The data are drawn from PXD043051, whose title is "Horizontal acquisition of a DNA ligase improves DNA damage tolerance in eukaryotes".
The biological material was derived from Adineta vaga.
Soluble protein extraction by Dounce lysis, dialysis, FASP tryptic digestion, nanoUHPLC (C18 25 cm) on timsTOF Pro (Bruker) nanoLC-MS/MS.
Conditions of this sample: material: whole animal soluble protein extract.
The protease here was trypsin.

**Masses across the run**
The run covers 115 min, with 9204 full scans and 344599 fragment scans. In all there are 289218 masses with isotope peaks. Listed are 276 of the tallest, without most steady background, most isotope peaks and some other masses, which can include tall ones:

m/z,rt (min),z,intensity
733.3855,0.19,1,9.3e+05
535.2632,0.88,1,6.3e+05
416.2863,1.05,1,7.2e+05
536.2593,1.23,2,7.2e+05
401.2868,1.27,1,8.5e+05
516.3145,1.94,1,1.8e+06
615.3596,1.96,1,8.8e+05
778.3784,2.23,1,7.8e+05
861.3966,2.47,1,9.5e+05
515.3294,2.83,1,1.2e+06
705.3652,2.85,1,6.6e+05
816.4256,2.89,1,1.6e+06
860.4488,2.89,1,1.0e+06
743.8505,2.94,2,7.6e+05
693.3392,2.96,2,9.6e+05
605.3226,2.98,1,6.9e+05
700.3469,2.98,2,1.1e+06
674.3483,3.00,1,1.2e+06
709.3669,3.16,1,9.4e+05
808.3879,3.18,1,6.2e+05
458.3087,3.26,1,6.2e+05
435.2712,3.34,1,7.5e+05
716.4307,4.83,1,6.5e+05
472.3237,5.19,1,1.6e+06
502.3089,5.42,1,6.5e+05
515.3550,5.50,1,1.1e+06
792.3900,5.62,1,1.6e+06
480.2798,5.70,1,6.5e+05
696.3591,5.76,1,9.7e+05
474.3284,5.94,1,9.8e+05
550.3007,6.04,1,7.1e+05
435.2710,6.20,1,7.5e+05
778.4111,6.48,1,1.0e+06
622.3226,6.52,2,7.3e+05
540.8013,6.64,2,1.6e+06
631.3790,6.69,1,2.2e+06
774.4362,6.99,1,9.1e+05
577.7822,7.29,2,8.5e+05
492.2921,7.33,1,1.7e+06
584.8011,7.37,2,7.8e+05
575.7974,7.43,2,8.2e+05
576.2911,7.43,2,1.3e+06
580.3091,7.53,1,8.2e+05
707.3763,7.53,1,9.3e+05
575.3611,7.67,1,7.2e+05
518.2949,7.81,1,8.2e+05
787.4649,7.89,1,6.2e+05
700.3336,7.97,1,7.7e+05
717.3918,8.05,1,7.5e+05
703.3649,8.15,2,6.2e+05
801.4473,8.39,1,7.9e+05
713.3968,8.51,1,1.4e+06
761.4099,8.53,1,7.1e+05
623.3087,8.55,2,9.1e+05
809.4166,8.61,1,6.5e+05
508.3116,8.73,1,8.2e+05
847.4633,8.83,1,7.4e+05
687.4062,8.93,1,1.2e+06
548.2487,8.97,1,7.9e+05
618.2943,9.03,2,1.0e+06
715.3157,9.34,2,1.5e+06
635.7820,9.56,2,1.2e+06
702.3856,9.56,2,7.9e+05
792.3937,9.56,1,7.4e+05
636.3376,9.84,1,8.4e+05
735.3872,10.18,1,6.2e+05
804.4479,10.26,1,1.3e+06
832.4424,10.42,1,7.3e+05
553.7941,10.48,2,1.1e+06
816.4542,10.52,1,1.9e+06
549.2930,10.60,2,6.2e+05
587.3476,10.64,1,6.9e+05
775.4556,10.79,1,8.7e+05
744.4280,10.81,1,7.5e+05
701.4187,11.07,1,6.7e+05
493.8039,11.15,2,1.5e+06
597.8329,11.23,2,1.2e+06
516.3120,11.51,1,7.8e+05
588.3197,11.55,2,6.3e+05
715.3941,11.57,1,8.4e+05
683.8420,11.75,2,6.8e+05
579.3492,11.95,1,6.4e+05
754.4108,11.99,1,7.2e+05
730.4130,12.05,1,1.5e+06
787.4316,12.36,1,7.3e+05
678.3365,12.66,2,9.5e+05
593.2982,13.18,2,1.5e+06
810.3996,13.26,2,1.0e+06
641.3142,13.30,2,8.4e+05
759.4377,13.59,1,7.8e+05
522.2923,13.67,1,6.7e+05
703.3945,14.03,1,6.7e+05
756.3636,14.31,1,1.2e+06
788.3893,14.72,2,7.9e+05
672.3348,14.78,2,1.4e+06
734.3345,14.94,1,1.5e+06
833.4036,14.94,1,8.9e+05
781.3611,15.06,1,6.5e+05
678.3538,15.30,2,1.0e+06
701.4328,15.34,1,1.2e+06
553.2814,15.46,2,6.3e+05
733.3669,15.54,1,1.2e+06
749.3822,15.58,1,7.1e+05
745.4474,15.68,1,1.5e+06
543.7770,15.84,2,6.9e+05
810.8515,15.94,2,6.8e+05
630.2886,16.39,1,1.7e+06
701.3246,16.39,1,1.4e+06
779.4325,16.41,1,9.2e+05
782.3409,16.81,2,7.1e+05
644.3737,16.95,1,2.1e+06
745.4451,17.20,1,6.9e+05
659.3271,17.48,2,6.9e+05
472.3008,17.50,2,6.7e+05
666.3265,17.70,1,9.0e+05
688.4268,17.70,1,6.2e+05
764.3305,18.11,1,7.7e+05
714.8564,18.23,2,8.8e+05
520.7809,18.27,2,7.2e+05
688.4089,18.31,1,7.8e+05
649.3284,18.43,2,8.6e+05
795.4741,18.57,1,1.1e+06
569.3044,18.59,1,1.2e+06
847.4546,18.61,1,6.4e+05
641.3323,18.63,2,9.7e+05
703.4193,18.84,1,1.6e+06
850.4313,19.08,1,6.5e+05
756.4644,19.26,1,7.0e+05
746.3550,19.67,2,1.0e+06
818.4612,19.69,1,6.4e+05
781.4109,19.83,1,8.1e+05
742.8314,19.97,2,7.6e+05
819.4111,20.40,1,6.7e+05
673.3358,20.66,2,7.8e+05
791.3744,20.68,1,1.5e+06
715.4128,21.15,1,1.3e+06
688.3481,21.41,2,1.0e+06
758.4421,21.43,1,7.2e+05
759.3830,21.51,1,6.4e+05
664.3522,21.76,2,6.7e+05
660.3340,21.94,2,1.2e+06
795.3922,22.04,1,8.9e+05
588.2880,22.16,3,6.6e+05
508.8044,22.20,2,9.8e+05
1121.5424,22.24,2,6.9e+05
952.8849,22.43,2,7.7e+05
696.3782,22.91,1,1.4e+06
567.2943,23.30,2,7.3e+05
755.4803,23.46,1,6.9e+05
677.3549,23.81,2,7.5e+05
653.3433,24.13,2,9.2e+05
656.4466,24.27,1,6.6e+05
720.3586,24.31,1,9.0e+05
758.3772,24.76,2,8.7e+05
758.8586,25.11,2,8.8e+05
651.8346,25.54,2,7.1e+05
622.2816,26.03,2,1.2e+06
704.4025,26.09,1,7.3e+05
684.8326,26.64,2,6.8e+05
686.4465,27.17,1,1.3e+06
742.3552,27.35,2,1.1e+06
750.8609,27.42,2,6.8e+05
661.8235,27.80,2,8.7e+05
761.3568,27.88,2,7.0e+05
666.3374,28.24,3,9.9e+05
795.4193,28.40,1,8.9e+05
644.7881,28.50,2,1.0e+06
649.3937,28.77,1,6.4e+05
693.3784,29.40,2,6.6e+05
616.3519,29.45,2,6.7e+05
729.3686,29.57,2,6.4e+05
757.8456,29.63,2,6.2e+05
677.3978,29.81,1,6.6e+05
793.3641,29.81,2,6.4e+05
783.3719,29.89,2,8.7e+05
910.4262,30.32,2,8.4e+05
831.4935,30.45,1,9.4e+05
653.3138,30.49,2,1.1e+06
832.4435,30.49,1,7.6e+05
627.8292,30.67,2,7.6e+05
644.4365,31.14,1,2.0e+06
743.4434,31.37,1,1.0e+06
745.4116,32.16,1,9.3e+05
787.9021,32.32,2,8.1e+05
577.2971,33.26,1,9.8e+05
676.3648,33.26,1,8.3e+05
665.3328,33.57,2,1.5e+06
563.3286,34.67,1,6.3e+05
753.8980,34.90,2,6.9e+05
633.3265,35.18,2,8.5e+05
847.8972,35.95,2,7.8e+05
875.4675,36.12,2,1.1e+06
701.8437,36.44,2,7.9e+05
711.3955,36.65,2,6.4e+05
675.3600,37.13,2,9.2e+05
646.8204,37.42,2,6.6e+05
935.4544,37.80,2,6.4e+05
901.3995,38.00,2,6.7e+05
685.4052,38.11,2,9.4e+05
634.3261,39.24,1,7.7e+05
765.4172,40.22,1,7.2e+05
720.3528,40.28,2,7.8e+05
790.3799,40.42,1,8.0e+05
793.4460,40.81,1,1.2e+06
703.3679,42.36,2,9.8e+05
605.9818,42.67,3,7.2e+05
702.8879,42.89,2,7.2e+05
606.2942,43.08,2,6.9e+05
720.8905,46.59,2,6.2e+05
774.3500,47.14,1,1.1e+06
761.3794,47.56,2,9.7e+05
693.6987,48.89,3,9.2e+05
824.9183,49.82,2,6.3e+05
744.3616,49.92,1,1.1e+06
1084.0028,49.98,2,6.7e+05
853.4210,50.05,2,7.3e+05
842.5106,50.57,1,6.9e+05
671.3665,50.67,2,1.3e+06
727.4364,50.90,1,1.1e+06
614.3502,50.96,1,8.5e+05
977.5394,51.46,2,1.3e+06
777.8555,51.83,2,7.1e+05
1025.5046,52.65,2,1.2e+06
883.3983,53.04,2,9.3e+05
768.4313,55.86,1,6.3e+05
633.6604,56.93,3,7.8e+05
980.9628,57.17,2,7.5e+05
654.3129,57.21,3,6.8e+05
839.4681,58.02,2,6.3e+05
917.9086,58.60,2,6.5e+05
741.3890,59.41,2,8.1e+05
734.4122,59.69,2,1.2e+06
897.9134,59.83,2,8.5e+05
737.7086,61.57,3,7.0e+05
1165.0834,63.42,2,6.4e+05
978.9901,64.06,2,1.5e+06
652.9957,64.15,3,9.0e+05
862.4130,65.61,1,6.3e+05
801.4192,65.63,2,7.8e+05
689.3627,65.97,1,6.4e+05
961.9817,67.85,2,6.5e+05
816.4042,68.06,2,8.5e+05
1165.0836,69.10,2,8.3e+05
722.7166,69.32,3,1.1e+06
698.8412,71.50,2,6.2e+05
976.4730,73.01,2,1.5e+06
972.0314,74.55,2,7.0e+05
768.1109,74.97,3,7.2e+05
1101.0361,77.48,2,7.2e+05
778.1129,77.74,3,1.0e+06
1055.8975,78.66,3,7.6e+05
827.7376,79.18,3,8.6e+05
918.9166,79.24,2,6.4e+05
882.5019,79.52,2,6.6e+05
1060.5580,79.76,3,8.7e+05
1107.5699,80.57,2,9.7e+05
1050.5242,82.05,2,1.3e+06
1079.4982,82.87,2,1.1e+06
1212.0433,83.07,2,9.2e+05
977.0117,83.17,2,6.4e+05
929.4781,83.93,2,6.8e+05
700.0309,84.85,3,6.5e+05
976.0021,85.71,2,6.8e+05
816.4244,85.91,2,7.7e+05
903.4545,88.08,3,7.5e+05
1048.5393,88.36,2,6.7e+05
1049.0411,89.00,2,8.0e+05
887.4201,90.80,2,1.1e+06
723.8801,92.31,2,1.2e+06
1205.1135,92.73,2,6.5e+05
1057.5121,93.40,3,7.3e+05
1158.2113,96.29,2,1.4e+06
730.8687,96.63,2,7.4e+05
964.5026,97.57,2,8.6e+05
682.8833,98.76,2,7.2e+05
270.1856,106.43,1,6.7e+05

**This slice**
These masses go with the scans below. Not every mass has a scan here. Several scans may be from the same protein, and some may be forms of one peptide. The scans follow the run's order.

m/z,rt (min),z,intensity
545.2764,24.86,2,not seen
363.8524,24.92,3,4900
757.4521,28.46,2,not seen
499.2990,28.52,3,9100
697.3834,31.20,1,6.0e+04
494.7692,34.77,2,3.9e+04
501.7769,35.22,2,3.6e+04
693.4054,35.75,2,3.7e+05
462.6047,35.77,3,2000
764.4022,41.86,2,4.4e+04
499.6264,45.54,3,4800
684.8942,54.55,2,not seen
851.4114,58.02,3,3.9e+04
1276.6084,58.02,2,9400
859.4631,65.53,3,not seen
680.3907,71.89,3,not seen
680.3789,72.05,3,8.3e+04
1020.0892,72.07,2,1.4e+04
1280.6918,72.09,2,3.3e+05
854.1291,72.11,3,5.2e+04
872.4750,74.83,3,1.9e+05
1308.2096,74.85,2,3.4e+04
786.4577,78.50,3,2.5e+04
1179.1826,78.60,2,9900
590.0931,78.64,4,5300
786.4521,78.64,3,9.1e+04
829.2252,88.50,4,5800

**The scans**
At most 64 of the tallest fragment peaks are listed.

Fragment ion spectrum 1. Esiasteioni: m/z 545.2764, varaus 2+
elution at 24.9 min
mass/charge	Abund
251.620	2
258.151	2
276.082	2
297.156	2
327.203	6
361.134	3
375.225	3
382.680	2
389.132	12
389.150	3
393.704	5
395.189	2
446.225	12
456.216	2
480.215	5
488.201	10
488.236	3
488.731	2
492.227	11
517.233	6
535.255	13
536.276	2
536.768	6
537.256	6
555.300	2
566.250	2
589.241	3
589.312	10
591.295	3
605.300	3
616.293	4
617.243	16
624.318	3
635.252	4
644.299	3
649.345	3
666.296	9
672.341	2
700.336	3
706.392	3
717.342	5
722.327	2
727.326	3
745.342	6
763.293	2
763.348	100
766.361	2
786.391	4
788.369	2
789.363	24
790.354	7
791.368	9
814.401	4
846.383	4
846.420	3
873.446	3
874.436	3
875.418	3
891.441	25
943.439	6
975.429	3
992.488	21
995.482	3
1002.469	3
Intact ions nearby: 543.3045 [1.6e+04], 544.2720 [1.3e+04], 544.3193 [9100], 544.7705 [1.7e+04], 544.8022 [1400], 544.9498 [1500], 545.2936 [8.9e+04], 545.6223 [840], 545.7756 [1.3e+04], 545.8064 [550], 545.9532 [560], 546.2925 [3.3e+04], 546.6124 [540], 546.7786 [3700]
Best match: PTKPMC(cam)VEK (prob. 99%)
Peaks accounted for:
y3 375.225
y4 535.255
y5 666.296
y6 763.348
y7 891.441
y7(2+) 446.225
y8 992.488
b3 327.203
b5 555.300
b7 814.401
b8 943.439
y6-H2O 745.342
y8-NH3(2+) 488.236
p-H2O(2+) 536.276
p-NH3(2+) 536.768
int(PMC(cam)) 389.132
int(C(cam)VE) 389.150
int(PMC(cam)V) 488.201
int(PMC(cam)VE) 617.243

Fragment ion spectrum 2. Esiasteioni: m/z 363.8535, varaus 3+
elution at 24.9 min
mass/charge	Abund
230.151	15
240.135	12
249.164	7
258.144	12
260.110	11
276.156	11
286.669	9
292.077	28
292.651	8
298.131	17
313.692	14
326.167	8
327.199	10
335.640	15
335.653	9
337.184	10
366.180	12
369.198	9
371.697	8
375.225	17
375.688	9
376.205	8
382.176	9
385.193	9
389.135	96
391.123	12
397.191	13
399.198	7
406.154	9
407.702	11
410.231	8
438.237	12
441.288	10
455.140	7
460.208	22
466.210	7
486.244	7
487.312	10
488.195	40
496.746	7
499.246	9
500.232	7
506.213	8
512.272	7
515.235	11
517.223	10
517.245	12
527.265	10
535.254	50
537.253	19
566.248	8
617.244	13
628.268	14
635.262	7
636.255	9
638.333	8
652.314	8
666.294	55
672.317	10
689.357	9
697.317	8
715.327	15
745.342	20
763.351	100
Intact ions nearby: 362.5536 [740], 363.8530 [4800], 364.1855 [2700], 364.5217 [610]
The same neutral mass as scan 1, at another charge and at about the same time. Shared peaks include scan 1's b3, y3, y4, y5 and y6.
Best match: PTKPMC(cam)VEK (prob. 99%)
Peaks accounted for:
y2 276.156
y3 375.225
y4 535.254
y5 666.294
y6 763.351
y6(2+) 382.176
y8(2+) 496.746
b3 327.199
b6 715.327
b7(2+) 407.702
y2-H2O 258.144
y4-H2O 517.245
y6-H2O 745.342
b6-H2O 697.317
int(KPMC(cam)) 517.223
int(PMC(cam)VE) 617.244

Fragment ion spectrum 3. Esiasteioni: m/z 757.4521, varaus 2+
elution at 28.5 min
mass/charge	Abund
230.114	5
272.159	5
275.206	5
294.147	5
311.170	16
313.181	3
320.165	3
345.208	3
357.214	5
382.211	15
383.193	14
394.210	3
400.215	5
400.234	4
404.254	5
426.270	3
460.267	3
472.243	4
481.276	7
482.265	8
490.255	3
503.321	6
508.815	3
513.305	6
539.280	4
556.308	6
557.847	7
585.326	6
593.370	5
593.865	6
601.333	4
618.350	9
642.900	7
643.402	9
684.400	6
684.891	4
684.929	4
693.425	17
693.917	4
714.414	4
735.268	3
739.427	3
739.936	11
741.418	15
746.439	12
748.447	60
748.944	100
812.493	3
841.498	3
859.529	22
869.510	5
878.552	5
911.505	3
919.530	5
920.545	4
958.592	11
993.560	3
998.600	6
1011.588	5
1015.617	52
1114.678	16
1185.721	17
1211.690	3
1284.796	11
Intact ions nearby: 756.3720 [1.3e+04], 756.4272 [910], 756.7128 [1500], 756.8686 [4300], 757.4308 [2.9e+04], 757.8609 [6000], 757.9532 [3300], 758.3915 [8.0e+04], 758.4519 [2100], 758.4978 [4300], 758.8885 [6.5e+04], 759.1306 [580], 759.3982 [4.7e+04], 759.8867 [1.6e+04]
Best match: QTVAVGVIKDVEKK (prob. 99%)
Peaks accounted for:
y2 275.206
y3 404.254
y4 503.321
y5 618.350
y6 746.439
y7 859.529
y8 958.592
y9 1015.617
y10 1114.678
y10(2+) 557.847
y11 1185.721
y11(2+) 593.370
y12 1284.796
y12(2+) 642.900
y13(2+) 693.425
b2 230.114
b4 400.215
b6 556.308
b10 1011.588
b13(2+) 684.400
y9-NH3 998.600
b3-H2O 311.170
b4-H2O 382.211
b4-NH3 383.193
b5-H2O 481.276
b5-NH3 482.265
b6-NH3 539.280
b9-H2O 878.552
b10-H2O 993.560
p-H2O(2+) 748.447
p-NH3(2+) 748.944
int(TVA) 272.159
int(IKD) 357.214
int(KDVE) 472.243
y12(2+) isotope 643.402

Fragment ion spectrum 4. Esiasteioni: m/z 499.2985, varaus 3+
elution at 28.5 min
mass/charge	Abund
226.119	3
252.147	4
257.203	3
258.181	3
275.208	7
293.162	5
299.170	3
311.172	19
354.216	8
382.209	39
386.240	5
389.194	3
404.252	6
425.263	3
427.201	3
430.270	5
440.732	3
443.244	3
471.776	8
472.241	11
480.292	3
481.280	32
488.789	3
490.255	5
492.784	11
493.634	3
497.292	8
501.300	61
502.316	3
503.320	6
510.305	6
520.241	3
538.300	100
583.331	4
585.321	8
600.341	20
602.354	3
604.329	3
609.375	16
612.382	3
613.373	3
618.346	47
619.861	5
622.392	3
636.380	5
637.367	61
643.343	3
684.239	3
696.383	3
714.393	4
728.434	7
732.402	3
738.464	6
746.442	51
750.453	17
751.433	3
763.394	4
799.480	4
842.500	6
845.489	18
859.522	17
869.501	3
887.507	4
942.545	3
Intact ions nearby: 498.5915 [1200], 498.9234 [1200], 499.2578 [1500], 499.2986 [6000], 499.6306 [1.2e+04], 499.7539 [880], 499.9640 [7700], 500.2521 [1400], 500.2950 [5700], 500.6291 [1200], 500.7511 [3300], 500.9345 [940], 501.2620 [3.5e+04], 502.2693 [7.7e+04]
Against scan 3, this peptide measures about 18.02 Da lighter. The peaks in common include that scan's y2, y3, y4, y5, y6 and y7. Moved by the same mass: scan 3's b4 to 382.209, b6 to 538.300.
Best match: QT(-h2o)VAVGVIKDVEKK (prob. 85%); something else (prob. 15%)
Peaks accounted for:
y2 275.208
y3 404.252
y4 503.320
y5 618.346
y6 746.442
y7 859.522
y7(2+) 430.270
b3 311.172
b4 382.209
b5 481.280
b6 538.300
b7 637.367
b8 750.453
b10(2+) 497.292
y2-NH3 258.181
y3-H2O 386.240
y5-H2O 600.341
y6-H2O 728.434
y7-NH3 842.500
b3-H2O 293.162
a4 354.216
a6 510.305
a7 609.375
int(KDVE) 472.241

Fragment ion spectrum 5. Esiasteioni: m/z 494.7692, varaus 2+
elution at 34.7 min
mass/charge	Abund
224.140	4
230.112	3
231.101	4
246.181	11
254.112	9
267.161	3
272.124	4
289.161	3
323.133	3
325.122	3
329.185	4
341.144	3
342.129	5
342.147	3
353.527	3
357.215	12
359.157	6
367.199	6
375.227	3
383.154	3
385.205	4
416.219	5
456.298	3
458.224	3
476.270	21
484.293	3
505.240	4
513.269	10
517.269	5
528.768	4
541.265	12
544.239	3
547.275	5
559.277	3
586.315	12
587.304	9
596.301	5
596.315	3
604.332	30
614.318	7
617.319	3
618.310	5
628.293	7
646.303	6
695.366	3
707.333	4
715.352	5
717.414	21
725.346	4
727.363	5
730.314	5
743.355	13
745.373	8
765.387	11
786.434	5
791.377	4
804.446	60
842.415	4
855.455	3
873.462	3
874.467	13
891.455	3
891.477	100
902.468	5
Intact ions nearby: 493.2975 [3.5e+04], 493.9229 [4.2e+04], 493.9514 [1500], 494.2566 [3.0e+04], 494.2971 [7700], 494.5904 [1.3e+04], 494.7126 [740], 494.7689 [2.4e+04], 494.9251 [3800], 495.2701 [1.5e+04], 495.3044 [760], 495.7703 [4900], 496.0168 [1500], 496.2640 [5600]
Best match: PSSLQTEVK (prob. 99%)
Peaks accounted for:
y2 246.181
y3 375.227
y4 476.270
y5 604.332
y6 717.414
y7 804.446
y8 891.477
b3 272.124
b4 385.205
b5 513.269
b6 614.318
b7 743.355
b8 842.415
y3-H2O 357.215
y5-H2O 586.315
y5-NH3 587.304
y7-H2O 786.434
y8-H2O 873.462
b3-H2O 254.112
b4-H2O 367.199
b6-H2O 596.301
b7-H2O 725.346
int(QT) 230.112
int(SLQ) 329.185
int(QTE-H2O) 341.144
int(QTE) 359.157
int(QTEV) 458.224

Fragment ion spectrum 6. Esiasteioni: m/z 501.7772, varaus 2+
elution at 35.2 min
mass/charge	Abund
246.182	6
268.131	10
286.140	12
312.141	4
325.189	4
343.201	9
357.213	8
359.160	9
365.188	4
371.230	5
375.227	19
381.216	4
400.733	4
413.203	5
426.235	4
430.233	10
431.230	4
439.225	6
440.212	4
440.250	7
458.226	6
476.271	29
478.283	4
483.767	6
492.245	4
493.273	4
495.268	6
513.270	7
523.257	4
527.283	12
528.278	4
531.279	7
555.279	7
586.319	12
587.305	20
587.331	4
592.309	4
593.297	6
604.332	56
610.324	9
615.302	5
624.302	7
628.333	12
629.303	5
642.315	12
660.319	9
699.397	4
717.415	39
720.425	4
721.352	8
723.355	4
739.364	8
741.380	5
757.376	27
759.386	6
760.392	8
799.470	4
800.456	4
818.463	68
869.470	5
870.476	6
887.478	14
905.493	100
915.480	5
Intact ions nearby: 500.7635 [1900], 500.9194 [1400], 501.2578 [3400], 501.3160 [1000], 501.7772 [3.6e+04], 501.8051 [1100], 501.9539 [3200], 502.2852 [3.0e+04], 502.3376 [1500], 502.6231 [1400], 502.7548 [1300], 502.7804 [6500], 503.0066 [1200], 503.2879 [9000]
Best match: PSTIQTEVK (prob. 50%); PSTLQTEVK (prob. 50%)
I/L variants: identical fragment masses.
Peaks accounted for (first sequence):
y2 246.182
y3 375.227
y4 476.271
y5 604.332
y6 717.415
y7 818.463
y8 905.493
b3 286.140
b5 527.283
b6 628.333
b7 757.376
y3-H2O 357.213
y5-H2O 586.319
y5-NH3 587.305
y7-H2O 800.456
y7-H2O(2+) 400.733
y8-H2O 887.478
b3-H2O 268.131
b4-H2O 381.216
b6-H2O 610.324
b7-H2O 739.364
int(TIQ-H2O) 325.189
int(TIQ) 343.201
int(QTE) 359.160
int(STIQ) 430.233
int(QTEV) 458.226

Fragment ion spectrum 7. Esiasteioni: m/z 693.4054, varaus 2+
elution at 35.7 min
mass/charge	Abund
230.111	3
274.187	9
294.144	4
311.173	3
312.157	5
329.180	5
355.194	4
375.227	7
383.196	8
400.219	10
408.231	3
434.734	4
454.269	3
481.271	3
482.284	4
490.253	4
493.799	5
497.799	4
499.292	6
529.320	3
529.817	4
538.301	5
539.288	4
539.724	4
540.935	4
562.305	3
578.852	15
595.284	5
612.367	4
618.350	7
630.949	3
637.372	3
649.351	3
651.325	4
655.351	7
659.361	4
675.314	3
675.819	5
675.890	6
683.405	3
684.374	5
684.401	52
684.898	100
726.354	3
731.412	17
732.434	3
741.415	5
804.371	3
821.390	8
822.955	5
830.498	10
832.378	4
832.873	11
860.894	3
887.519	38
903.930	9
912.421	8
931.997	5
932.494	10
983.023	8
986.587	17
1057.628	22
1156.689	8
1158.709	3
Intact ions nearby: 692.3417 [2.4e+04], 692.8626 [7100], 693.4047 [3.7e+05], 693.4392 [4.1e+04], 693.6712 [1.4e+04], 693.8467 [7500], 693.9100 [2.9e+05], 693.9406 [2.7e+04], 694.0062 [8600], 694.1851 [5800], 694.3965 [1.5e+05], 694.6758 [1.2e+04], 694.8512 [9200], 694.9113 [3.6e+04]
Against scan 3, the neutral mass is about 128.09 Da lighter. The peaks in common include that scan's b2 and b4. Shifted by that mass: that scan's y4 to 375.227 (y3 here), y5 to 490.253 (y4 here), y6 to 618.350 (y5 here), y8 to 830.498 (y7 here), y9 to 887.519 (y8 here).
Best match: QTVAVGVIKDVEK (prob. 99%)
Peaks accounted for:
y3 375.227
y4 490.253
y5 618.350
y7 830.498
y8 887.519
y9 986.587
y9(2+) 493.799
y10 1057.628
y10(2+) 529.320
y11 1156.689
y11(2+) 578.852
b2 230.111
b3 329.180
b4 400.219
b5 499.292
b3-H2O 311.173
b3-NH3 312.157
b4-NH3 383.196
b5-H2O 481.271
b6-H2O 538.301
b6-NH3 539.288
b7-H2O 637.372
p-H2O(2+) 684.401
p-NH3(2+) 684.898
y10(2+) isotope 529.817

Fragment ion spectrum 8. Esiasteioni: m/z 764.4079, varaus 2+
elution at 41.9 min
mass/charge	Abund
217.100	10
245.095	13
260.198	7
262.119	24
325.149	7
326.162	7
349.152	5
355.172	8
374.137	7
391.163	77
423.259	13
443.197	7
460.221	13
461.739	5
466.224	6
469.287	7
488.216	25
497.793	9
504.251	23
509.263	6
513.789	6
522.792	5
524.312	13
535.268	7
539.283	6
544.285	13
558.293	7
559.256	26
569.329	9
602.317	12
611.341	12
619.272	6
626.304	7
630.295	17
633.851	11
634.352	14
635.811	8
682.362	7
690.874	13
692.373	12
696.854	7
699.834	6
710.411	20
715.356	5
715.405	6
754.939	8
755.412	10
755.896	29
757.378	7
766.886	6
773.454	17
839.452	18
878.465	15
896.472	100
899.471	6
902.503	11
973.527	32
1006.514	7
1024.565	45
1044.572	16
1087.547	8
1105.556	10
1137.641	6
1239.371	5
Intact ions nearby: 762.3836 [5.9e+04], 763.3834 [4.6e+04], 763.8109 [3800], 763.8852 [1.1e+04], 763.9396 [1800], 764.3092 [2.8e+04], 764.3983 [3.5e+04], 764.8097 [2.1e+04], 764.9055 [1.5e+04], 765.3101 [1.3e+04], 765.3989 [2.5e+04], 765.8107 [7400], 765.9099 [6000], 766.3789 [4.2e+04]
Best match: FNEIKAEVSSYLK (prob. 99%)
Peaks accounted for:
y2 260.198
y3 423.259
y8 896.472
y9 1024.565
y10 1137.641
y10(2+) 569.329
y11(2+) 633.851
y12(2+) 690.874
b2 262.119
b3 391.163
b4 504.251
b10 1105.556
y8-H2O 878.465
y12-NH3(2+) 682.362
b2-NH3 245.095
b3-NH3 374.137
b10-H2O 1087.547
b11-NH3(2+) 626.304
p-H2O(2+) 755.412
p-NH3(2+) 755.896
y11(2+) isotope 634.352

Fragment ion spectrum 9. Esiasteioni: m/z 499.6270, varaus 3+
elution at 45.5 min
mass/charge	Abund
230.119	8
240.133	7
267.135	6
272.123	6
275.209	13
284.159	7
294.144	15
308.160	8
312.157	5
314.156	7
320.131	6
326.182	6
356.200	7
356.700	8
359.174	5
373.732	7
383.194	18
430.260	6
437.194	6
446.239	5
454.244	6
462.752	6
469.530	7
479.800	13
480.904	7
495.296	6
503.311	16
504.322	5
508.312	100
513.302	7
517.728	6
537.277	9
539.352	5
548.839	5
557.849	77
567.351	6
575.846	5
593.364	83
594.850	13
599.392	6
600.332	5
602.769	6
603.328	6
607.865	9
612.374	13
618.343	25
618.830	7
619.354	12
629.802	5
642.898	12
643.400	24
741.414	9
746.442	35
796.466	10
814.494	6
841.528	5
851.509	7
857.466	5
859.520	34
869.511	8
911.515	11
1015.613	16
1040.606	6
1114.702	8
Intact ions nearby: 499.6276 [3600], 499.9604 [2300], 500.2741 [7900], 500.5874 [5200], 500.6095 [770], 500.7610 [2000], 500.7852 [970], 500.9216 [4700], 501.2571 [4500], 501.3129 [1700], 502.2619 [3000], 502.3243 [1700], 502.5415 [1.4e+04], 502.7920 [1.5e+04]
Compared with scan 3, this peptide measures about 17.03 Da lighter. Recurring here: scan 3's y5, y6, y7, y9, y10, y10(2+), y11(2+) and y12(2+). Shifted by that mass: scan 3's b4 to 383.194.
Best match: (pyro)-QTVAVGVIKDVEKK (prob. 99%)
Peaks accounted for:
y2 275.209
y4 503.311
y5 618.343
y6 746.442
y7 859.520
y7(2+) 430.260
y8(2+) 479.800
y9 1015.613
y9(2+) 508.312
y10 1114.702
y10(2+) 557.849
y11(2+) 593.364
y12(2+) 642.898
b3 312.157
b4 383.194
y5-H2O 600.332
y7-H2O 841.528
y10-H2O(2+) 548.839
b3-H2O 294.144
b12-NH3(2+) 603.328
a3 284.159

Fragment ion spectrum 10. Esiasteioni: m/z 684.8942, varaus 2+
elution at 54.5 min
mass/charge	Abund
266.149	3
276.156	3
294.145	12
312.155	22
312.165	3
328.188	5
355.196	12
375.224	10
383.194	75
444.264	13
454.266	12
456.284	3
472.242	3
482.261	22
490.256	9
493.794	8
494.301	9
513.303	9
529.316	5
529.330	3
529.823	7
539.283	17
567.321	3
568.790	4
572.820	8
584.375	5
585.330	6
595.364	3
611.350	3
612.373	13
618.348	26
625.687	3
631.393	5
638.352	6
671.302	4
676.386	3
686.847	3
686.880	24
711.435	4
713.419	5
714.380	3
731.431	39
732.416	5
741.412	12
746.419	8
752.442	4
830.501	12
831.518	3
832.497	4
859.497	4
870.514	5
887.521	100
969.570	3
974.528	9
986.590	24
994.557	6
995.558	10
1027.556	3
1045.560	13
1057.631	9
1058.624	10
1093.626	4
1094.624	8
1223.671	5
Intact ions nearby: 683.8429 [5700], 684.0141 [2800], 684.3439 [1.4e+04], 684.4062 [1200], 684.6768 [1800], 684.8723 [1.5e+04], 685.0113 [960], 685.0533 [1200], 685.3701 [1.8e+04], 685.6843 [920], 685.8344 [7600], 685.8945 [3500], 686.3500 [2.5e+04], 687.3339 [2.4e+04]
Relative to scan 7, this peptide measures about 17.02 Da lighter. Shared peaks include scan 7's y4, y5, y7, y8, y9, y9(2+), y10 and y10(2+). Shifted by that mass: that scan's b3 to 312.155, b4 to 383.194, b5 to 482.261.
Best match: (pyro)-QTVAVGVIKDVEK (prob. 99%)
Peaks accounted for:
y2 276.156
y3 375.224
y4 490.256
y5 618.348
y6 731.431
y7 830.501
y8 887.521
y8(2+) 444.264
y9 986.590
y9(2+) 493.794
y10 1057.631
y10(2+) 529.316
b3 312.155
b4 383.194
b5 482.261
b6 539.283
b7 638.352
b10 994.557
b11 1093.626
y4-H2O 472.242
y6-H2O 713.419
y9-NH3 969.570
b3-H2O 294.145
a4 355.196
a5 454.266
int(VIKD) 456.284
y10(2+) isotope 529.823

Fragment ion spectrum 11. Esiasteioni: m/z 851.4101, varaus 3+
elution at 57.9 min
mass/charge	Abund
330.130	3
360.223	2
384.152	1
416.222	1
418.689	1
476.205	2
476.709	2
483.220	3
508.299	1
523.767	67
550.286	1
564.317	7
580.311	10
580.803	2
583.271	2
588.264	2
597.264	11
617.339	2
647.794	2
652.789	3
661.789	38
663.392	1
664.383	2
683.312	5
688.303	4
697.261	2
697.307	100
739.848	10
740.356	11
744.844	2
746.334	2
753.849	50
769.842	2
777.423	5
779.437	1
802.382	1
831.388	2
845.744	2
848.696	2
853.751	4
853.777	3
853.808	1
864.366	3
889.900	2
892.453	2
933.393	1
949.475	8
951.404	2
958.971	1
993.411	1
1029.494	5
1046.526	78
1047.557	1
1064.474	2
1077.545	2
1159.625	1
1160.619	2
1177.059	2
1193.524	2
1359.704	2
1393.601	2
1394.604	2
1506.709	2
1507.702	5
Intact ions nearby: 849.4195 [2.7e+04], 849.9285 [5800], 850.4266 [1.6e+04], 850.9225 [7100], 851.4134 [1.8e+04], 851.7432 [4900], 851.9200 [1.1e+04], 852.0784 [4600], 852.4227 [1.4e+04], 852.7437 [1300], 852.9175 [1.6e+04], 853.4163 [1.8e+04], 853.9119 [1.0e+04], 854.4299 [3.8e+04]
Best match: SIEM(ox)HHEALEEALPGDNVGFNVK (prob. 99%)
Peaks accounted for:
y3 360.223
y5 564.317
y6 663.392
y7 777.423
y8 892.453
y9 949.475
y10 1046.526
y10(2+) 523.767
y11 1159.625
y11(2+) 580.311
y13 1359.704
b8 951.404
b8(2+) 476.205
b9 1064.474
b10 1193.524
b10(2+) 597.264
b11(2+) 661.789
b12 1393.601
b12(2+) 697.307
b13 1506.709
b13(2+) 753.849
b14(2+) 802.382
y10-NH3 1029.494
b8-H2O 933.393
b10-H2O(2+) 588.264
b11-H2O(2+) 652.789
b12-H2O(2+) 688.303
b13-H2O(2+) 744.844
p-NH3(3+) 845.744
int(EEA) 330.130
int(PGDN) 384.152
int(PGDNV) 483.220
b8(2+) isotope 476.709
b12 isotope 1394.604

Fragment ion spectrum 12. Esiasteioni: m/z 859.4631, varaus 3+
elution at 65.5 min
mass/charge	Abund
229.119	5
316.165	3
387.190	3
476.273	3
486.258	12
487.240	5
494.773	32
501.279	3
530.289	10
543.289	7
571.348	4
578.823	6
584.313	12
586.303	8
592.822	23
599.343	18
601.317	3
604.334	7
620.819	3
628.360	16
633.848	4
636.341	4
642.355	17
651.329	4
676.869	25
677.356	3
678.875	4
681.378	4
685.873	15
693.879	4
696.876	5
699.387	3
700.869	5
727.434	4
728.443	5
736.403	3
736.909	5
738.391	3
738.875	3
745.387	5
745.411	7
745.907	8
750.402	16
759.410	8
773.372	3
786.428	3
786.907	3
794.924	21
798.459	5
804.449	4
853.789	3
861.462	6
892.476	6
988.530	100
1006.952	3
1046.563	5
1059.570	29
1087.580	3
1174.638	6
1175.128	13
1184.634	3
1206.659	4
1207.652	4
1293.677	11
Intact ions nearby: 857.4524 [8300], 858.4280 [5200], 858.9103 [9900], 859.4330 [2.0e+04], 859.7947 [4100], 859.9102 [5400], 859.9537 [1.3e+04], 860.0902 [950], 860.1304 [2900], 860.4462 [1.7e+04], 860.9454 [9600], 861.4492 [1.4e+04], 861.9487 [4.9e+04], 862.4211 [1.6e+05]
Relative to scan 5, this peptide measures about 1587.84 Da heavier. Recurring here: scan 5's y4, y5 and y7.
Best match: VETGVLKPNM(ox)VVSFAPSSLQTEVK (prob. 99%)
Peaks accounted for:
y4 476.273
y5 604.334
y7 804.449
y9 988.530
y9(2+) 494.773
y10 1059.570
y10(2+) 530.289
y11 1206.659
y12 1293.677
y13(2+) 696.876
y22(2+) 1174.638
b2 229.119
b4 387.190
b5 486.258
b6 599.343
b7 727.434
b10(2+) 543.289
b11 1184.634
b11(2+) 592.822
b12(2+) 642.355
b13(2+) 685.873
b14(2+) 759.410
b15(2+) 794.924
y7-H2O 786.428
b11-NH3(2+) 584.313
b12-NH3(2+) 633.848
b13-H2O(2+) 676.869
b13-NH3(2+) 677.356
b14-H2O(2+) 750.402
a6 571.348
p-NH3(3+) 853.789
int(FAP) 316.165
y11 isotope 1207.652

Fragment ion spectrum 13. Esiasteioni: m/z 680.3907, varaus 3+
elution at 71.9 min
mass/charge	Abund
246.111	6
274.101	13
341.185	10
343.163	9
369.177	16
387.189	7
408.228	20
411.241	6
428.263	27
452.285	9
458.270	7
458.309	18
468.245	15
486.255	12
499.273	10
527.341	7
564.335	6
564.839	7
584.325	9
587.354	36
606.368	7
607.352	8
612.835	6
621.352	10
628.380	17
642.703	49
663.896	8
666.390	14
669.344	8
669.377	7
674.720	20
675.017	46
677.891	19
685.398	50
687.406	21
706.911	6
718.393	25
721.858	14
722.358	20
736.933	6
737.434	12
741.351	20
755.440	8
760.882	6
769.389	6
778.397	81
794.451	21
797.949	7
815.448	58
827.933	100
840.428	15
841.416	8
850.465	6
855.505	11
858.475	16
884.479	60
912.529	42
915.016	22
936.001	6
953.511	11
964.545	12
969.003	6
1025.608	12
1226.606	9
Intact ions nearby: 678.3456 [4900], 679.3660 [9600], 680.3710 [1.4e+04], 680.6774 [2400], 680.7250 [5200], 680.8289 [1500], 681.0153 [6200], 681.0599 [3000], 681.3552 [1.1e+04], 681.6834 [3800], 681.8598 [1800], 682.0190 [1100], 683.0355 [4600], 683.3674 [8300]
Best match: LPLQDVYKINGIGTVPVGR (prob. 99%)
Peaks accounted for:
y4 428.263
y6 628.380
y7 685.398
y9 855.505
y13(2+) 687.406
y14(2+) 736.933
y15(2+) 794.451
y16(2+) 858.475
y17(2+) 915.016
y18(3+) 642.703
b4 452.285
b6 666.390
b11(2+) 621.352
b12(2+) 677.891
y4-NH3 411.241
b10-NH3(2+) 584.325
b11-NH3(2+) 612.835
b12-NH3(2+) 669.377
b15-NH3(2+) 797.949
p-NH3(3+) 674.720
int(QDV) 343.163

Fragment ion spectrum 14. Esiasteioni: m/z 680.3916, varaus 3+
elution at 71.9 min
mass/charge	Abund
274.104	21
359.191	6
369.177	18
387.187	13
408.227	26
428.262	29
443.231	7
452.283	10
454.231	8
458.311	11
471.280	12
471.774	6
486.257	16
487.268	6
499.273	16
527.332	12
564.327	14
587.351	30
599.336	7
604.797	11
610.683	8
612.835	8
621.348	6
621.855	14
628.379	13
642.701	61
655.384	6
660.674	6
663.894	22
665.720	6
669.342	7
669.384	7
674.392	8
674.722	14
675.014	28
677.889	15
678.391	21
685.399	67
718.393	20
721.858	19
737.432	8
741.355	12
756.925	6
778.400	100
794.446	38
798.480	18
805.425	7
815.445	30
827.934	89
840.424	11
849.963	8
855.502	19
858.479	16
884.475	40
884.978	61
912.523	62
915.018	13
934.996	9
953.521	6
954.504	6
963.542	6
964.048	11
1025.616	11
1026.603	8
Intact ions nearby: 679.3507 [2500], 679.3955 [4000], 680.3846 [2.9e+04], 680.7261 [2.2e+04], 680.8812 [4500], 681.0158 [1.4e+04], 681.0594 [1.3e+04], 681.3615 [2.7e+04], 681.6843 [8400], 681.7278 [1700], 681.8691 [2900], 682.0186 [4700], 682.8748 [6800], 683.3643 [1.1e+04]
Same precursor as scan 13 and at about the same time. Shared peaks include that scan's y4, y6, y7, y9, y15(2+), y16(2+), y17(2+) and y18(3+).
Best match: LPLQDVYKINGIGTVPVGR (prob. 99%)
Peaks accounted for:
y4 428.262
y5 527.332
y6 628.379
y7 685.399
y8 798.480
y9 855.502
y15(2+) 794.446
y16(2+) 858.479
y17(2+) 915.018
y18(2+) 963.542
y18(3+) 642.701
b4 452.283
b11(2+) 621.348
b12(2+) 677.889
b14(2+) 756.925
y13-H2O(2+) 678.391
y16-NH3(2+) 849.963
b11-NH3(2+) 612.835
b12-NH3(2+) 669.384
p-H2O(3+) 674.392
p-NH3(3+) 674.722
int(PLQD) 454.231
y18(2+) isotope 964.048

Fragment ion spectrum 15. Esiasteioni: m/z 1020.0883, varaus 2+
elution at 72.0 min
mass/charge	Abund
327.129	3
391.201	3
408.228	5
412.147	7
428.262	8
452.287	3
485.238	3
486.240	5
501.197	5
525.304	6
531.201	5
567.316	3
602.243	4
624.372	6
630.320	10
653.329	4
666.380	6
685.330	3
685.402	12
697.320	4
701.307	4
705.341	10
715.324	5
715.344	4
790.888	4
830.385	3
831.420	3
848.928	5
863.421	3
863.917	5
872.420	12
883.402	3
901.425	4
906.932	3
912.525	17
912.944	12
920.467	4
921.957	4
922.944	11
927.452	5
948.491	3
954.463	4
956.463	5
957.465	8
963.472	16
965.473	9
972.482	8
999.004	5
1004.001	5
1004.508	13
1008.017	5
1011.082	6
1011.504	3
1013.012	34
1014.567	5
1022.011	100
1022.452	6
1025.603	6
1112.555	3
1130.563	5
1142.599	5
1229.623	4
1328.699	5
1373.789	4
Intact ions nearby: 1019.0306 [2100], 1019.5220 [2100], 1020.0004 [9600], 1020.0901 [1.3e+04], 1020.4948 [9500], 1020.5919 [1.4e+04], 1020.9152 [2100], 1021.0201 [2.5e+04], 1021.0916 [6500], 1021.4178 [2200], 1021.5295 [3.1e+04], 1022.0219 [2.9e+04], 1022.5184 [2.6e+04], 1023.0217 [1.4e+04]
The same neutral mass as scan 14, at another charge and at about the same time. The peaks in common include that scan's b4, y4 and y7.
Best match: LPLQDVYKINGIGTVPVGR (prob. 90%)
Peaks accounted for:
y4 428.262
y7 685.402
y13 1373.789
b4 452.287
b5 567.316
b6 666.380
p-H2O(2+) 1011.082

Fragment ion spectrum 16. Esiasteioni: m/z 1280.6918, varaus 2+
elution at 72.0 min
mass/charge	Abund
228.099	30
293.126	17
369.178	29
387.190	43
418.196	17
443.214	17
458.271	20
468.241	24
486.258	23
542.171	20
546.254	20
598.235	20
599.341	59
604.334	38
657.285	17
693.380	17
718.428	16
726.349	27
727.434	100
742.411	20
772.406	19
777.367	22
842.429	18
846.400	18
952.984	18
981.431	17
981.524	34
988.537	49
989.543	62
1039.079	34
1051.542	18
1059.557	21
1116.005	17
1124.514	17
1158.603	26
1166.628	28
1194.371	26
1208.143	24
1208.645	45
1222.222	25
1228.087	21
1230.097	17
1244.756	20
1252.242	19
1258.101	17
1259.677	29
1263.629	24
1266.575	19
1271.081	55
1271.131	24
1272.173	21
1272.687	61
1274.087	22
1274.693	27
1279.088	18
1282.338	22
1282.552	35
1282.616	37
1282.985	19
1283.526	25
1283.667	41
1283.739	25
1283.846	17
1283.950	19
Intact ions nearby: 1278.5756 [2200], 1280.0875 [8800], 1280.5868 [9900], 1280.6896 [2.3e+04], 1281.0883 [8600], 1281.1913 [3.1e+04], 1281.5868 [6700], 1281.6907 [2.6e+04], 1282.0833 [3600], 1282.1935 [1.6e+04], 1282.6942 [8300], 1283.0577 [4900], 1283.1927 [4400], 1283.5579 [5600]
Compared with scan 12, this peptide measures about 16.00 Da lighter. The peaks in common include scan 12's b4, b5, b6, b7, y5, y9 and y10. Moved by the same mass, divided by the ion's charge: scan 12's y22(2+) to 1166.628.
Best match: VETGVLKPNMVVSFAPSSLQTEVK (prob. 90%)
Peaks accounted for:
y5 604.334
y9 988.537
y10 1059.557
y18(2+) 981.524
y22(2+) 1166.628
b4 387.190
b5 486.258
b6 599.341
b7 727.434
b4-H2O 369.178
b5-H2O 468.241
b10-H2O 1051.542
b14-H2O(2+) 742.411
p-NH3(2+) 1272.173

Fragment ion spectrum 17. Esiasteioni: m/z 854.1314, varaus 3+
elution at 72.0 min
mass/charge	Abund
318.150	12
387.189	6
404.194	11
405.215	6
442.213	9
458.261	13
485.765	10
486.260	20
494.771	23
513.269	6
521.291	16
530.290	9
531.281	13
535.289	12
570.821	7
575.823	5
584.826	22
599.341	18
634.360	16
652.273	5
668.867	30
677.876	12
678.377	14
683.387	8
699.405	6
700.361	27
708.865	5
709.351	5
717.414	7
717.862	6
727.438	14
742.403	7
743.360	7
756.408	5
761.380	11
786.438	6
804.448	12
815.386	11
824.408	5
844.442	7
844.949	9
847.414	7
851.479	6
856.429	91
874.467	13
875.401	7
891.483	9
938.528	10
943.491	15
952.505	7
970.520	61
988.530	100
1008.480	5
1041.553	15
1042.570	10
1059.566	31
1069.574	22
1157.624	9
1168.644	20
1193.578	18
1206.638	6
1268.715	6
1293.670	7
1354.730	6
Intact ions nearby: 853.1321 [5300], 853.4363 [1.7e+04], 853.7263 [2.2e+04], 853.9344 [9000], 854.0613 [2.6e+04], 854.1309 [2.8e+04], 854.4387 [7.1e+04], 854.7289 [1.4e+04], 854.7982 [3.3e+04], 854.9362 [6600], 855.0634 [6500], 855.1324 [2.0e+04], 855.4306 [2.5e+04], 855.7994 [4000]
Same neutral mass as scan 16, in a different charge state and at about the same time. Recurring here: that scan's b4, b5, b6, b7, y9 and y10.
Best match: VETGVLKPNMVVSFAPSSLQTEVK (prob. 99%)
Peaks accounted for:
y6 717.414
y7 804.448
y8 891.483
y9 988.530
y9(2+) 494.771
y10 1059.566
y10(2+) 530.290
y11 1206.638
y12 1293.670
b4 387.189
b5 486.260
b6 599.341
b7 727.438
b9 938.528
b10 1069.574
b10(2+) 535.289
b11 1168.644
b11(2+) 584.826
b12(2+) 634.360
b13(2+) 677.876
y4-H2O 458.261
y6-H2O 699.405
y7-H2O 786.438
y9-H2O 970.520
y9-H2O(2+) 485.765
y10-H2O 1041.553
y22-H2O(2+) 1157.624
b11-H2O(2+) 575.823
b13-H2O(2+) 668.867
b14-H2O(2+) 742.403
int(VSFA) 405.215
int(PNMV) 442.213
int(PSSLQ) 513.269
b13(2+) isotope 678.377

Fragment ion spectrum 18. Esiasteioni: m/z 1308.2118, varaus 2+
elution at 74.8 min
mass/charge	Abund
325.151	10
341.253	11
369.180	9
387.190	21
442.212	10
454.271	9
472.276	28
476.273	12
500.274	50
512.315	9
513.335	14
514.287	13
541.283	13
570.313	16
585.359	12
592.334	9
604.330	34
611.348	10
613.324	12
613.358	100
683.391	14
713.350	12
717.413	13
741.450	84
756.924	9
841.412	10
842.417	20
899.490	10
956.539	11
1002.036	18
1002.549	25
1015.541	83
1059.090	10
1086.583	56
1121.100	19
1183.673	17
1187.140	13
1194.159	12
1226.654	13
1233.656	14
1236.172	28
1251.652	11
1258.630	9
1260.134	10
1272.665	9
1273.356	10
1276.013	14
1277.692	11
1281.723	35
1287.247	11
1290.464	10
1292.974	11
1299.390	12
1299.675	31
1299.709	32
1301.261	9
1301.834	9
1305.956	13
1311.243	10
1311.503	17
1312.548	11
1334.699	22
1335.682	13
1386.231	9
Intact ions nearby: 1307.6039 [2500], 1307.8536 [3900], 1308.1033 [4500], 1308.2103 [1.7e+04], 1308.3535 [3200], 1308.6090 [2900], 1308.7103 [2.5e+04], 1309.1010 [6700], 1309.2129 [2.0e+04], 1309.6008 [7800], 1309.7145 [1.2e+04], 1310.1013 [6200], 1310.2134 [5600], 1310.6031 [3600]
Best match: VETGILKPNMVVNFAPSTIQTEVK (prob. 99%)
Peaks accounted for:
y4 476.273
y5 604.330
y6 717.413
y9 1002.549
y12 1334.699
y18(2+) 1002.036
y22(2+) 1194.159
b4 387.190
b5 500.274
b6 613.358
b7 741.450
b12 1281.723
b17(2+) 899.490
b21(2+) 1121.100
b4-H2O 369.180
b23-NH3(2+) 1226.654
a5 472.276
a6 585.359
p-NH3(2+) 1299.709
int(PNMV) 442.212
int(PNMVV) 541.283

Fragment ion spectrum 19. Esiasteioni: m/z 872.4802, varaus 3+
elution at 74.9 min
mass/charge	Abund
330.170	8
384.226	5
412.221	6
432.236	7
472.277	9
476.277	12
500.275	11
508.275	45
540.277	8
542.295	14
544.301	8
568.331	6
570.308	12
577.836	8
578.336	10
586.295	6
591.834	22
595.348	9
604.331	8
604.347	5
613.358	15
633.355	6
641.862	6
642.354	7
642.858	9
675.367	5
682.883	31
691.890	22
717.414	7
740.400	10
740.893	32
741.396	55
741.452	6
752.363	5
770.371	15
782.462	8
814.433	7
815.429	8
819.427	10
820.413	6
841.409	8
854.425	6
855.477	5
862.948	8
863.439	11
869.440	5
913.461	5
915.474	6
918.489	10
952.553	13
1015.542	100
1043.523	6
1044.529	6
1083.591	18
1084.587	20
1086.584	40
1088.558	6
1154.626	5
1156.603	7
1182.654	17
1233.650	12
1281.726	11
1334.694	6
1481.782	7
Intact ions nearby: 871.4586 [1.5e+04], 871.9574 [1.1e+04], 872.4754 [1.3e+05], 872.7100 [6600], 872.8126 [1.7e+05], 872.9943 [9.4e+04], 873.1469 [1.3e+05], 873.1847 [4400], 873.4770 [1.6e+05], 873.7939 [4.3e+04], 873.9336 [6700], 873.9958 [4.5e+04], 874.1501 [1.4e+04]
The same neutral mass as scan 18, in a different charge state and at about the same time. Shared peaks include that scan's b5, b6, b7, b12, y4, y5, y6 and y12.
Best match: VETGILKPNMVVNFAPSTIQTEVK (prob. 90%)
Peaks accounted for:
y4 476.277
y5 604.331
y6 717.414
y12 1334.694
b3 330.170
b5 500.275
b6 613.358
b7 741.452
b9 952.553
b10 1083.591
b10(2+) 542.295
b11 1182.654
b11(2+) 591.834
b12 1281.726
b6-H2O 595.348
a5 472.277
b10 isotope 1084.587

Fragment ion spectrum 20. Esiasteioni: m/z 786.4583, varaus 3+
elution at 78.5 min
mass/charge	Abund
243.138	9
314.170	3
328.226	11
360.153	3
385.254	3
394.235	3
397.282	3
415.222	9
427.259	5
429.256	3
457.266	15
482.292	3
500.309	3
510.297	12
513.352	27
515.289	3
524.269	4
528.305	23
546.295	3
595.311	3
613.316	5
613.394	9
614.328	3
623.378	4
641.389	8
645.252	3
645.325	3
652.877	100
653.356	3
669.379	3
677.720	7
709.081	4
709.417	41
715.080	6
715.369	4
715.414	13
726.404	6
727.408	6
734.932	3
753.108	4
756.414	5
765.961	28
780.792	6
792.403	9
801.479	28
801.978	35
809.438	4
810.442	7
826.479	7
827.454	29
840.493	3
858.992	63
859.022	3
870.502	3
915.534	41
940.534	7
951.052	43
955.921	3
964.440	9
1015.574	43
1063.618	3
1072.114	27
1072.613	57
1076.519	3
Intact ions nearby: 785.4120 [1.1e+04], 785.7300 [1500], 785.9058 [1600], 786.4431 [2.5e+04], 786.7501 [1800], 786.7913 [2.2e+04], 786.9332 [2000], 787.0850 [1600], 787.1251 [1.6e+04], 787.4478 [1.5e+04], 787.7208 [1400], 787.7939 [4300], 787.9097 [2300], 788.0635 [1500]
Best match: TLLEALDAILPPQRPTDKPLR (prob. 99%)
Peaks accounted for:
y3 385.254
y4 513.352
y7 826.479
y11(2+) 652.877
y12(2+) 709.417
y13(2+) 765.961
y14(2+) 801.479
y15(2+) 858.992
y16(2+) 915.534
y17(2+) 951.052
y18(2+) 1015.574
y19(2+) 1072.114
y19(3+) 715.080
b3 328.226
b4 457.266
b5 528.305
b6 641.389
b7 756.414
b8 827.454
b9 940.534
b5-H2O 510.297
b6-H2O 623.378
b8-H2O 809.438
a5 500.309
a6 613.394
int(LEA) 314.170
y19(3+) isotope 715.414
y14(2+) isotope 801.978
y19(2+) isotope 1072.613

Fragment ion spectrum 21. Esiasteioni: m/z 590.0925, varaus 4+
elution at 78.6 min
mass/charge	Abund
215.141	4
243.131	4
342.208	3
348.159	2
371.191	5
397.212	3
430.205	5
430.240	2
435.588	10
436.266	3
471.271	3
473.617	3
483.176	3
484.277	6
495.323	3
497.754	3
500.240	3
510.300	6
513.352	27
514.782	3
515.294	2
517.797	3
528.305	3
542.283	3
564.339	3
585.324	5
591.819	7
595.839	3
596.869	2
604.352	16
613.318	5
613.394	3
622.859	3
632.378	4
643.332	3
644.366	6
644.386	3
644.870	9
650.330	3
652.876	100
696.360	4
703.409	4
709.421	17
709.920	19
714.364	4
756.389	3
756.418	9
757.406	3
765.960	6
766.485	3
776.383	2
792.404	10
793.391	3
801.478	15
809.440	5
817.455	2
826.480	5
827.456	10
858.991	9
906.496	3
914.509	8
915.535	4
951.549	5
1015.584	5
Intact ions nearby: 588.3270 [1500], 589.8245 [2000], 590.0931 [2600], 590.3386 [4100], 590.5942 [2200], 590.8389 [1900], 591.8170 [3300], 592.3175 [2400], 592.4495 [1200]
The same neutral mass as scan 20, at another charge and at about the same time. Shared peaks include scan 20's y7, y11(2+), y12(2+), y13(2+), y14(2+), y15(2+), y16(2+) and y18(2+).
Best match: TLLEALDAILPPQRPTDKPLR (prob. 99%)
Peaks accounted for:
y4 513.352
y7 826.480
y10(2+) 604.352
y11(2+) 652.876
y11(3+) 435.588
y12(2+) 709.421
y13(2+) 765.960
y14(2+) 801.478
y15(2+) 858.991
y16(2+) 915.535
y18(2+) 1015.584
b2 215.141
b5 528.305
b7 756.418
b8 827.456
y10-NH3(2+) 595.839
y11-NH3(2+) 644.366
b5-H2O 510.300
b8-H2O 809.440
b17-NH3(2+) 914.509
int(ALDA) 371.191
y11-NH3(2+) isotope 644.870
y12(2+) isotope 709.920

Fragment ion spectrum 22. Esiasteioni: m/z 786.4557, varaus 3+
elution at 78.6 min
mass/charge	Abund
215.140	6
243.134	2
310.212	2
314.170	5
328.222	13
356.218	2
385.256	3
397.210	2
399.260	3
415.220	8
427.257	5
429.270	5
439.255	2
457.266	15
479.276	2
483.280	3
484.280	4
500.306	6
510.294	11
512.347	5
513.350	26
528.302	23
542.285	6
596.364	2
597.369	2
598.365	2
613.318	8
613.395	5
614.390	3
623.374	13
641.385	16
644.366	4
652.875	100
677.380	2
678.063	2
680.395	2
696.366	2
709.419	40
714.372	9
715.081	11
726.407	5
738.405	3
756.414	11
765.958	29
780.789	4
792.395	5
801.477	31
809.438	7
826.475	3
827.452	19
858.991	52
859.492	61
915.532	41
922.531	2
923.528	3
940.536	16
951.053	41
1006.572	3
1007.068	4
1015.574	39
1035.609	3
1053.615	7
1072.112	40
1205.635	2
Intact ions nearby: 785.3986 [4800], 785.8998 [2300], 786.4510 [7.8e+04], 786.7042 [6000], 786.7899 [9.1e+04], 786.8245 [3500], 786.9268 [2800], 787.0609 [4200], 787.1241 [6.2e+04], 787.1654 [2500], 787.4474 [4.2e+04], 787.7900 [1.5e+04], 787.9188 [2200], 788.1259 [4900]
The same neutral mass as scan 21, in a different charge state and at about the same time. Shared peaks include that scan's y7, y11(2+), y12(2+), y13(2+), y14(2+), y15(2+), y16(2+) and y18(2+).
Best match: TLLEALDAILPPQRPTDKPLR (prob. 99%)
Peaks accounted for:
y3 385.256
y4 513.350
y7 826.475
y11(2+) 652.875
y12(2+) 709.419
y13(2+) 765.958
y14(2+) 801.477
y15(2+) 858.991
y16(2+) 915.532
y17(2+) 951.053
y18(2+) 1015.574
y18(3+) 677.380
y19(2+) 1072.112
y19(3+) 715.081
b2 215.140
b3 328.222
b4 457.266
b5 528.302
b6 641.385
b7 756.414
b8 827.452
b9 940.536
b10 1053.615
y8-NH3(2+) 483.280
y11-NH3(2+) 644.366
y18-H2O(2+) 1006.572
y18-NH3(2+) 1007.068
b3-H2O 310.212
b4-H2O 439.255
b5-H2O 510.294
b6-H2O 623.374
b7-H2O 738.405
b8-H2O 809.438
b9-H2O 922.531
b10-H2O 1035.609
a4 429.270
a5 500.306
a6 613.395
int(LE) 243.134
int(LEA) 314.170
int(LLE) 356.218
int(LLEA) 427.257
int(PPQR) 479.276
y15(2+) isotope 859.492

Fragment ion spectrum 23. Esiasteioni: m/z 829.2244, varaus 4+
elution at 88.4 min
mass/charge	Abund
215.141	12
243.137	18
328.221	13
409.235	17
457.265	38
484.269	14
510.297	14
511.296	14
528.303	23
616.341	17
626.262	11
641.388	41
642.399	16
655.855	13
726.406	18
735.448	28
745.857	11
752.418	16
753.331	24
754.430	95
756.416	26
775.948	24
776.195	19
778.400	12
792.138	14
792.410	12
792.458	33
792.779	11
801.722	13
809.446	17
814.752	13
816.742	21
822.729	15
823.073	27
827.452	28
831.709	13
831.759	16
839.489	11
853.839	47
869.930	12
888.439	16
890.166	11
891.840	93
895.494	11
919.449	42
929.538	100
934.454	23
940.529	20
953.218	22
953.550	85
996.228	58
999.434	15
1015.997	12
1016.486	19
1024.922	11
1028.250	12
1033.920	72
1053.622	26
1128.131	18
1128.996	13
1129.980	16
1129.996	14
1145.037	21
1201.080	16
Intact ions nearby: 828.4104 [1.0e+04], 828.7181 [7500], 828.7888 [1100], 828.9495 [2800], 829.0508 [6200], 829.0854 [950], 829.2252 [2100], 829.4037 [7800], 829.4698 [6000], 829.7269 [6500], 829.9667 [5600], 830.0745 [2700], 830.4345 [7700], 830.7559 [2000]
Relative to scan 20, the neutral mass is about 956.52 Da heavier. The peaks in common include scan 20's b3, b4, b5, b6, b7, b8 and b9. Moved by the same mass, divided by the ion's charge: scan 20's y19(3+) to 1033.920 (y27(3+) here).
Best match: TLLEALDAILPPQRPTDKPLRLPIQDVYK (prob. 90%)
Peaks accounted for:
y12(2+) 735.448
y19(3+) 754.430
y23(3+) 891.840
y24(3+) 929.538
y25(3+) 953.218
y26(3+) 996.228
y27(3+) 1033.920
b2 215.141
b3 328.221
b4 457.265
b5 528.303
b6 641.388
b7 756.416
b8 827.452
b9 940.529
b10 1053.622
b5-H2O 510.297
b8-H2O 809.446
int(LE) 243.137

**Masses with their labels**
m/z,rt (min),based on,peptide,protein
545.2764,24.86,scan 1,PTKPMC(cam)VEK,a variant or close relative of Elongation factor 1-alpha (A0A815LK59)
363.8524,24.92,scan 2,PTKPMC(cam)VEK,a variant or close relative of Elongation factor 1-alpha (A0A815LK59)
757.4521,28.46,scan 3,QTVAVGVIKDVEKK,a variant or close relative of Elongation factor 1-alpha (A0A815LK59)
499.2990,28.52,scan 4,QT(-h2o)VAVGVIKDVEKK,a variant or close relative of Elongation factor 1-alpha (A0A815LK59)
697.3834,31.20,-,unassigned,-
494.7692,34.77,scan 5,PSSLQTEVK,a variant or close relative of Elongation factor 1-alpha (A0A815LK59)
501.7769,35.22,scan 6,PSTIQTEVK (I or L uncertain),a variant or close relative of Elongation factor 1-alpha (A0A815LK59)
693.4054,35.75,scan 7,QTVAVGVIKDVEK,a variant or close relative of Elongation factor 1-alpha (A0A815LK59)
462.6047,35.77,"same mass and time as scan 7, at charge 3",QTVAVGVIKDVEK,a variant or close relative of Elongation factor 1-alpha (A0A815LK59)
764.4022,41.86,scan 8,FNEIKAEVSSYLK,a variant or close relative of Elongation factor 1-alpha (A0A815LK59)
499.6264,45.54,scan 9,(pyro)-QTVAVGVIKDVEKK,a variant or close relative of Elongation factor 1-alpha (A0A815LK59)
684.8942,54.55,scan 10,(pyro)-QTVAVGVIKDVEK,a variant or close relative of Elongation factor 1-alpha (A0A815LK59)
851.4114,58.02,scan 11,SIEM(ox)HHEALEEALPGDNVGFNVK,a variant or close relative of Elongation factor 1-alpha (A0A815LK59)
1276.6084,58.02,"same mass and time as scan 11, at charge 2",SIEM(ox)HHEALEEALPGDNVGFNVK,a variant or close relative of Elongation factor 1-alpha (A0A815LK59)
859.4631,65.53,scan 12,VETGVLKPNM(ox)VVSFAPSSLQTEVK,a variant or close relative of Elongation factor 1-alpha (A0A815LK59)
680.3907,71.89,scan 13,LPLQDVYKINGIGTVPVGR,a variant or close relative of Elongation factor 1-alpha (A0A815LK59)
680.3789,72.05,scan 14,LPLQDVYKINGIGTVPVGR,a variant or close relative of Elongation factor 1-alpha (A0A815LK59)
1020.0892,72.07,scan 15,LPLQDVYKINGIGTVPVGR,a variant or close relative of Elongation factor 1-alpha (A0A815LK59)
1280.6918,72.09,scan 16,VETGVLKPNMVVSFAPSSLQTEVK,a variant or close relative of Elongation factor 1-alpha (A0A815LK59)
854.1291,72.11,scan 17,VETGVLKPNMVVSFAPSSLQTEVK,a variant or close relative of Elongation factor 1-alpha (A0A815LK59)
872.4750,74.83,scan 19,VETGILKPNMVVNFAPSTIQTEVK,a variant or close relative of Elongation factor 1-alpha (A0A815LK59)
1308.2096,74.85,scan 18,VETGILKPNMVVNFAPSTIQTEVK,a variant or close relative of Elongation factor 1-alpha (A0A815LK59)
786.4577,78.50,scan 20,TLLEALDAILPPQRPTDKPLR,a variant or close relative of Elongation factor 1-alpha (A0A815LK59)
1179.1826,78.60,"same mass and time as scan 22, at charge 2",TLLEALDAILPPQRPTDKPLR,a variant or close relative of Elongation factor 1-alpha (A0A815LK59)
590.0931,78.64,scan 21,TLLEALDAILPPQRPTDKPLR,a variant or close relative of Elongation factor 1-alpha (A0A815LK59)
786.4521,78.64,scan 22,TLLEALDAILPPQRPTDKPLR,a variant or close relative of Elongation factor 1-alpha (A0A815LK59)
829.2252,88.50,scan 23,TLLEALDAILPPQRPTDKPLRLPIQDVYK,a variant or close relative of Elongation factor 1-alpha (A0A815LK59)

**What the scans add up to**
- Scans 1, 2, 3, 4, 5, 6, 7, 8, 9, 10, 11, 12, 13, 14, 15, 16, 17, 18, 19, 20, 21, 22 and 23: 12 peptides of Elongation factor 1-alpha (EDS130_LOCUS36439, A0A815LK59, Adineta ricciae) or of its close relatives.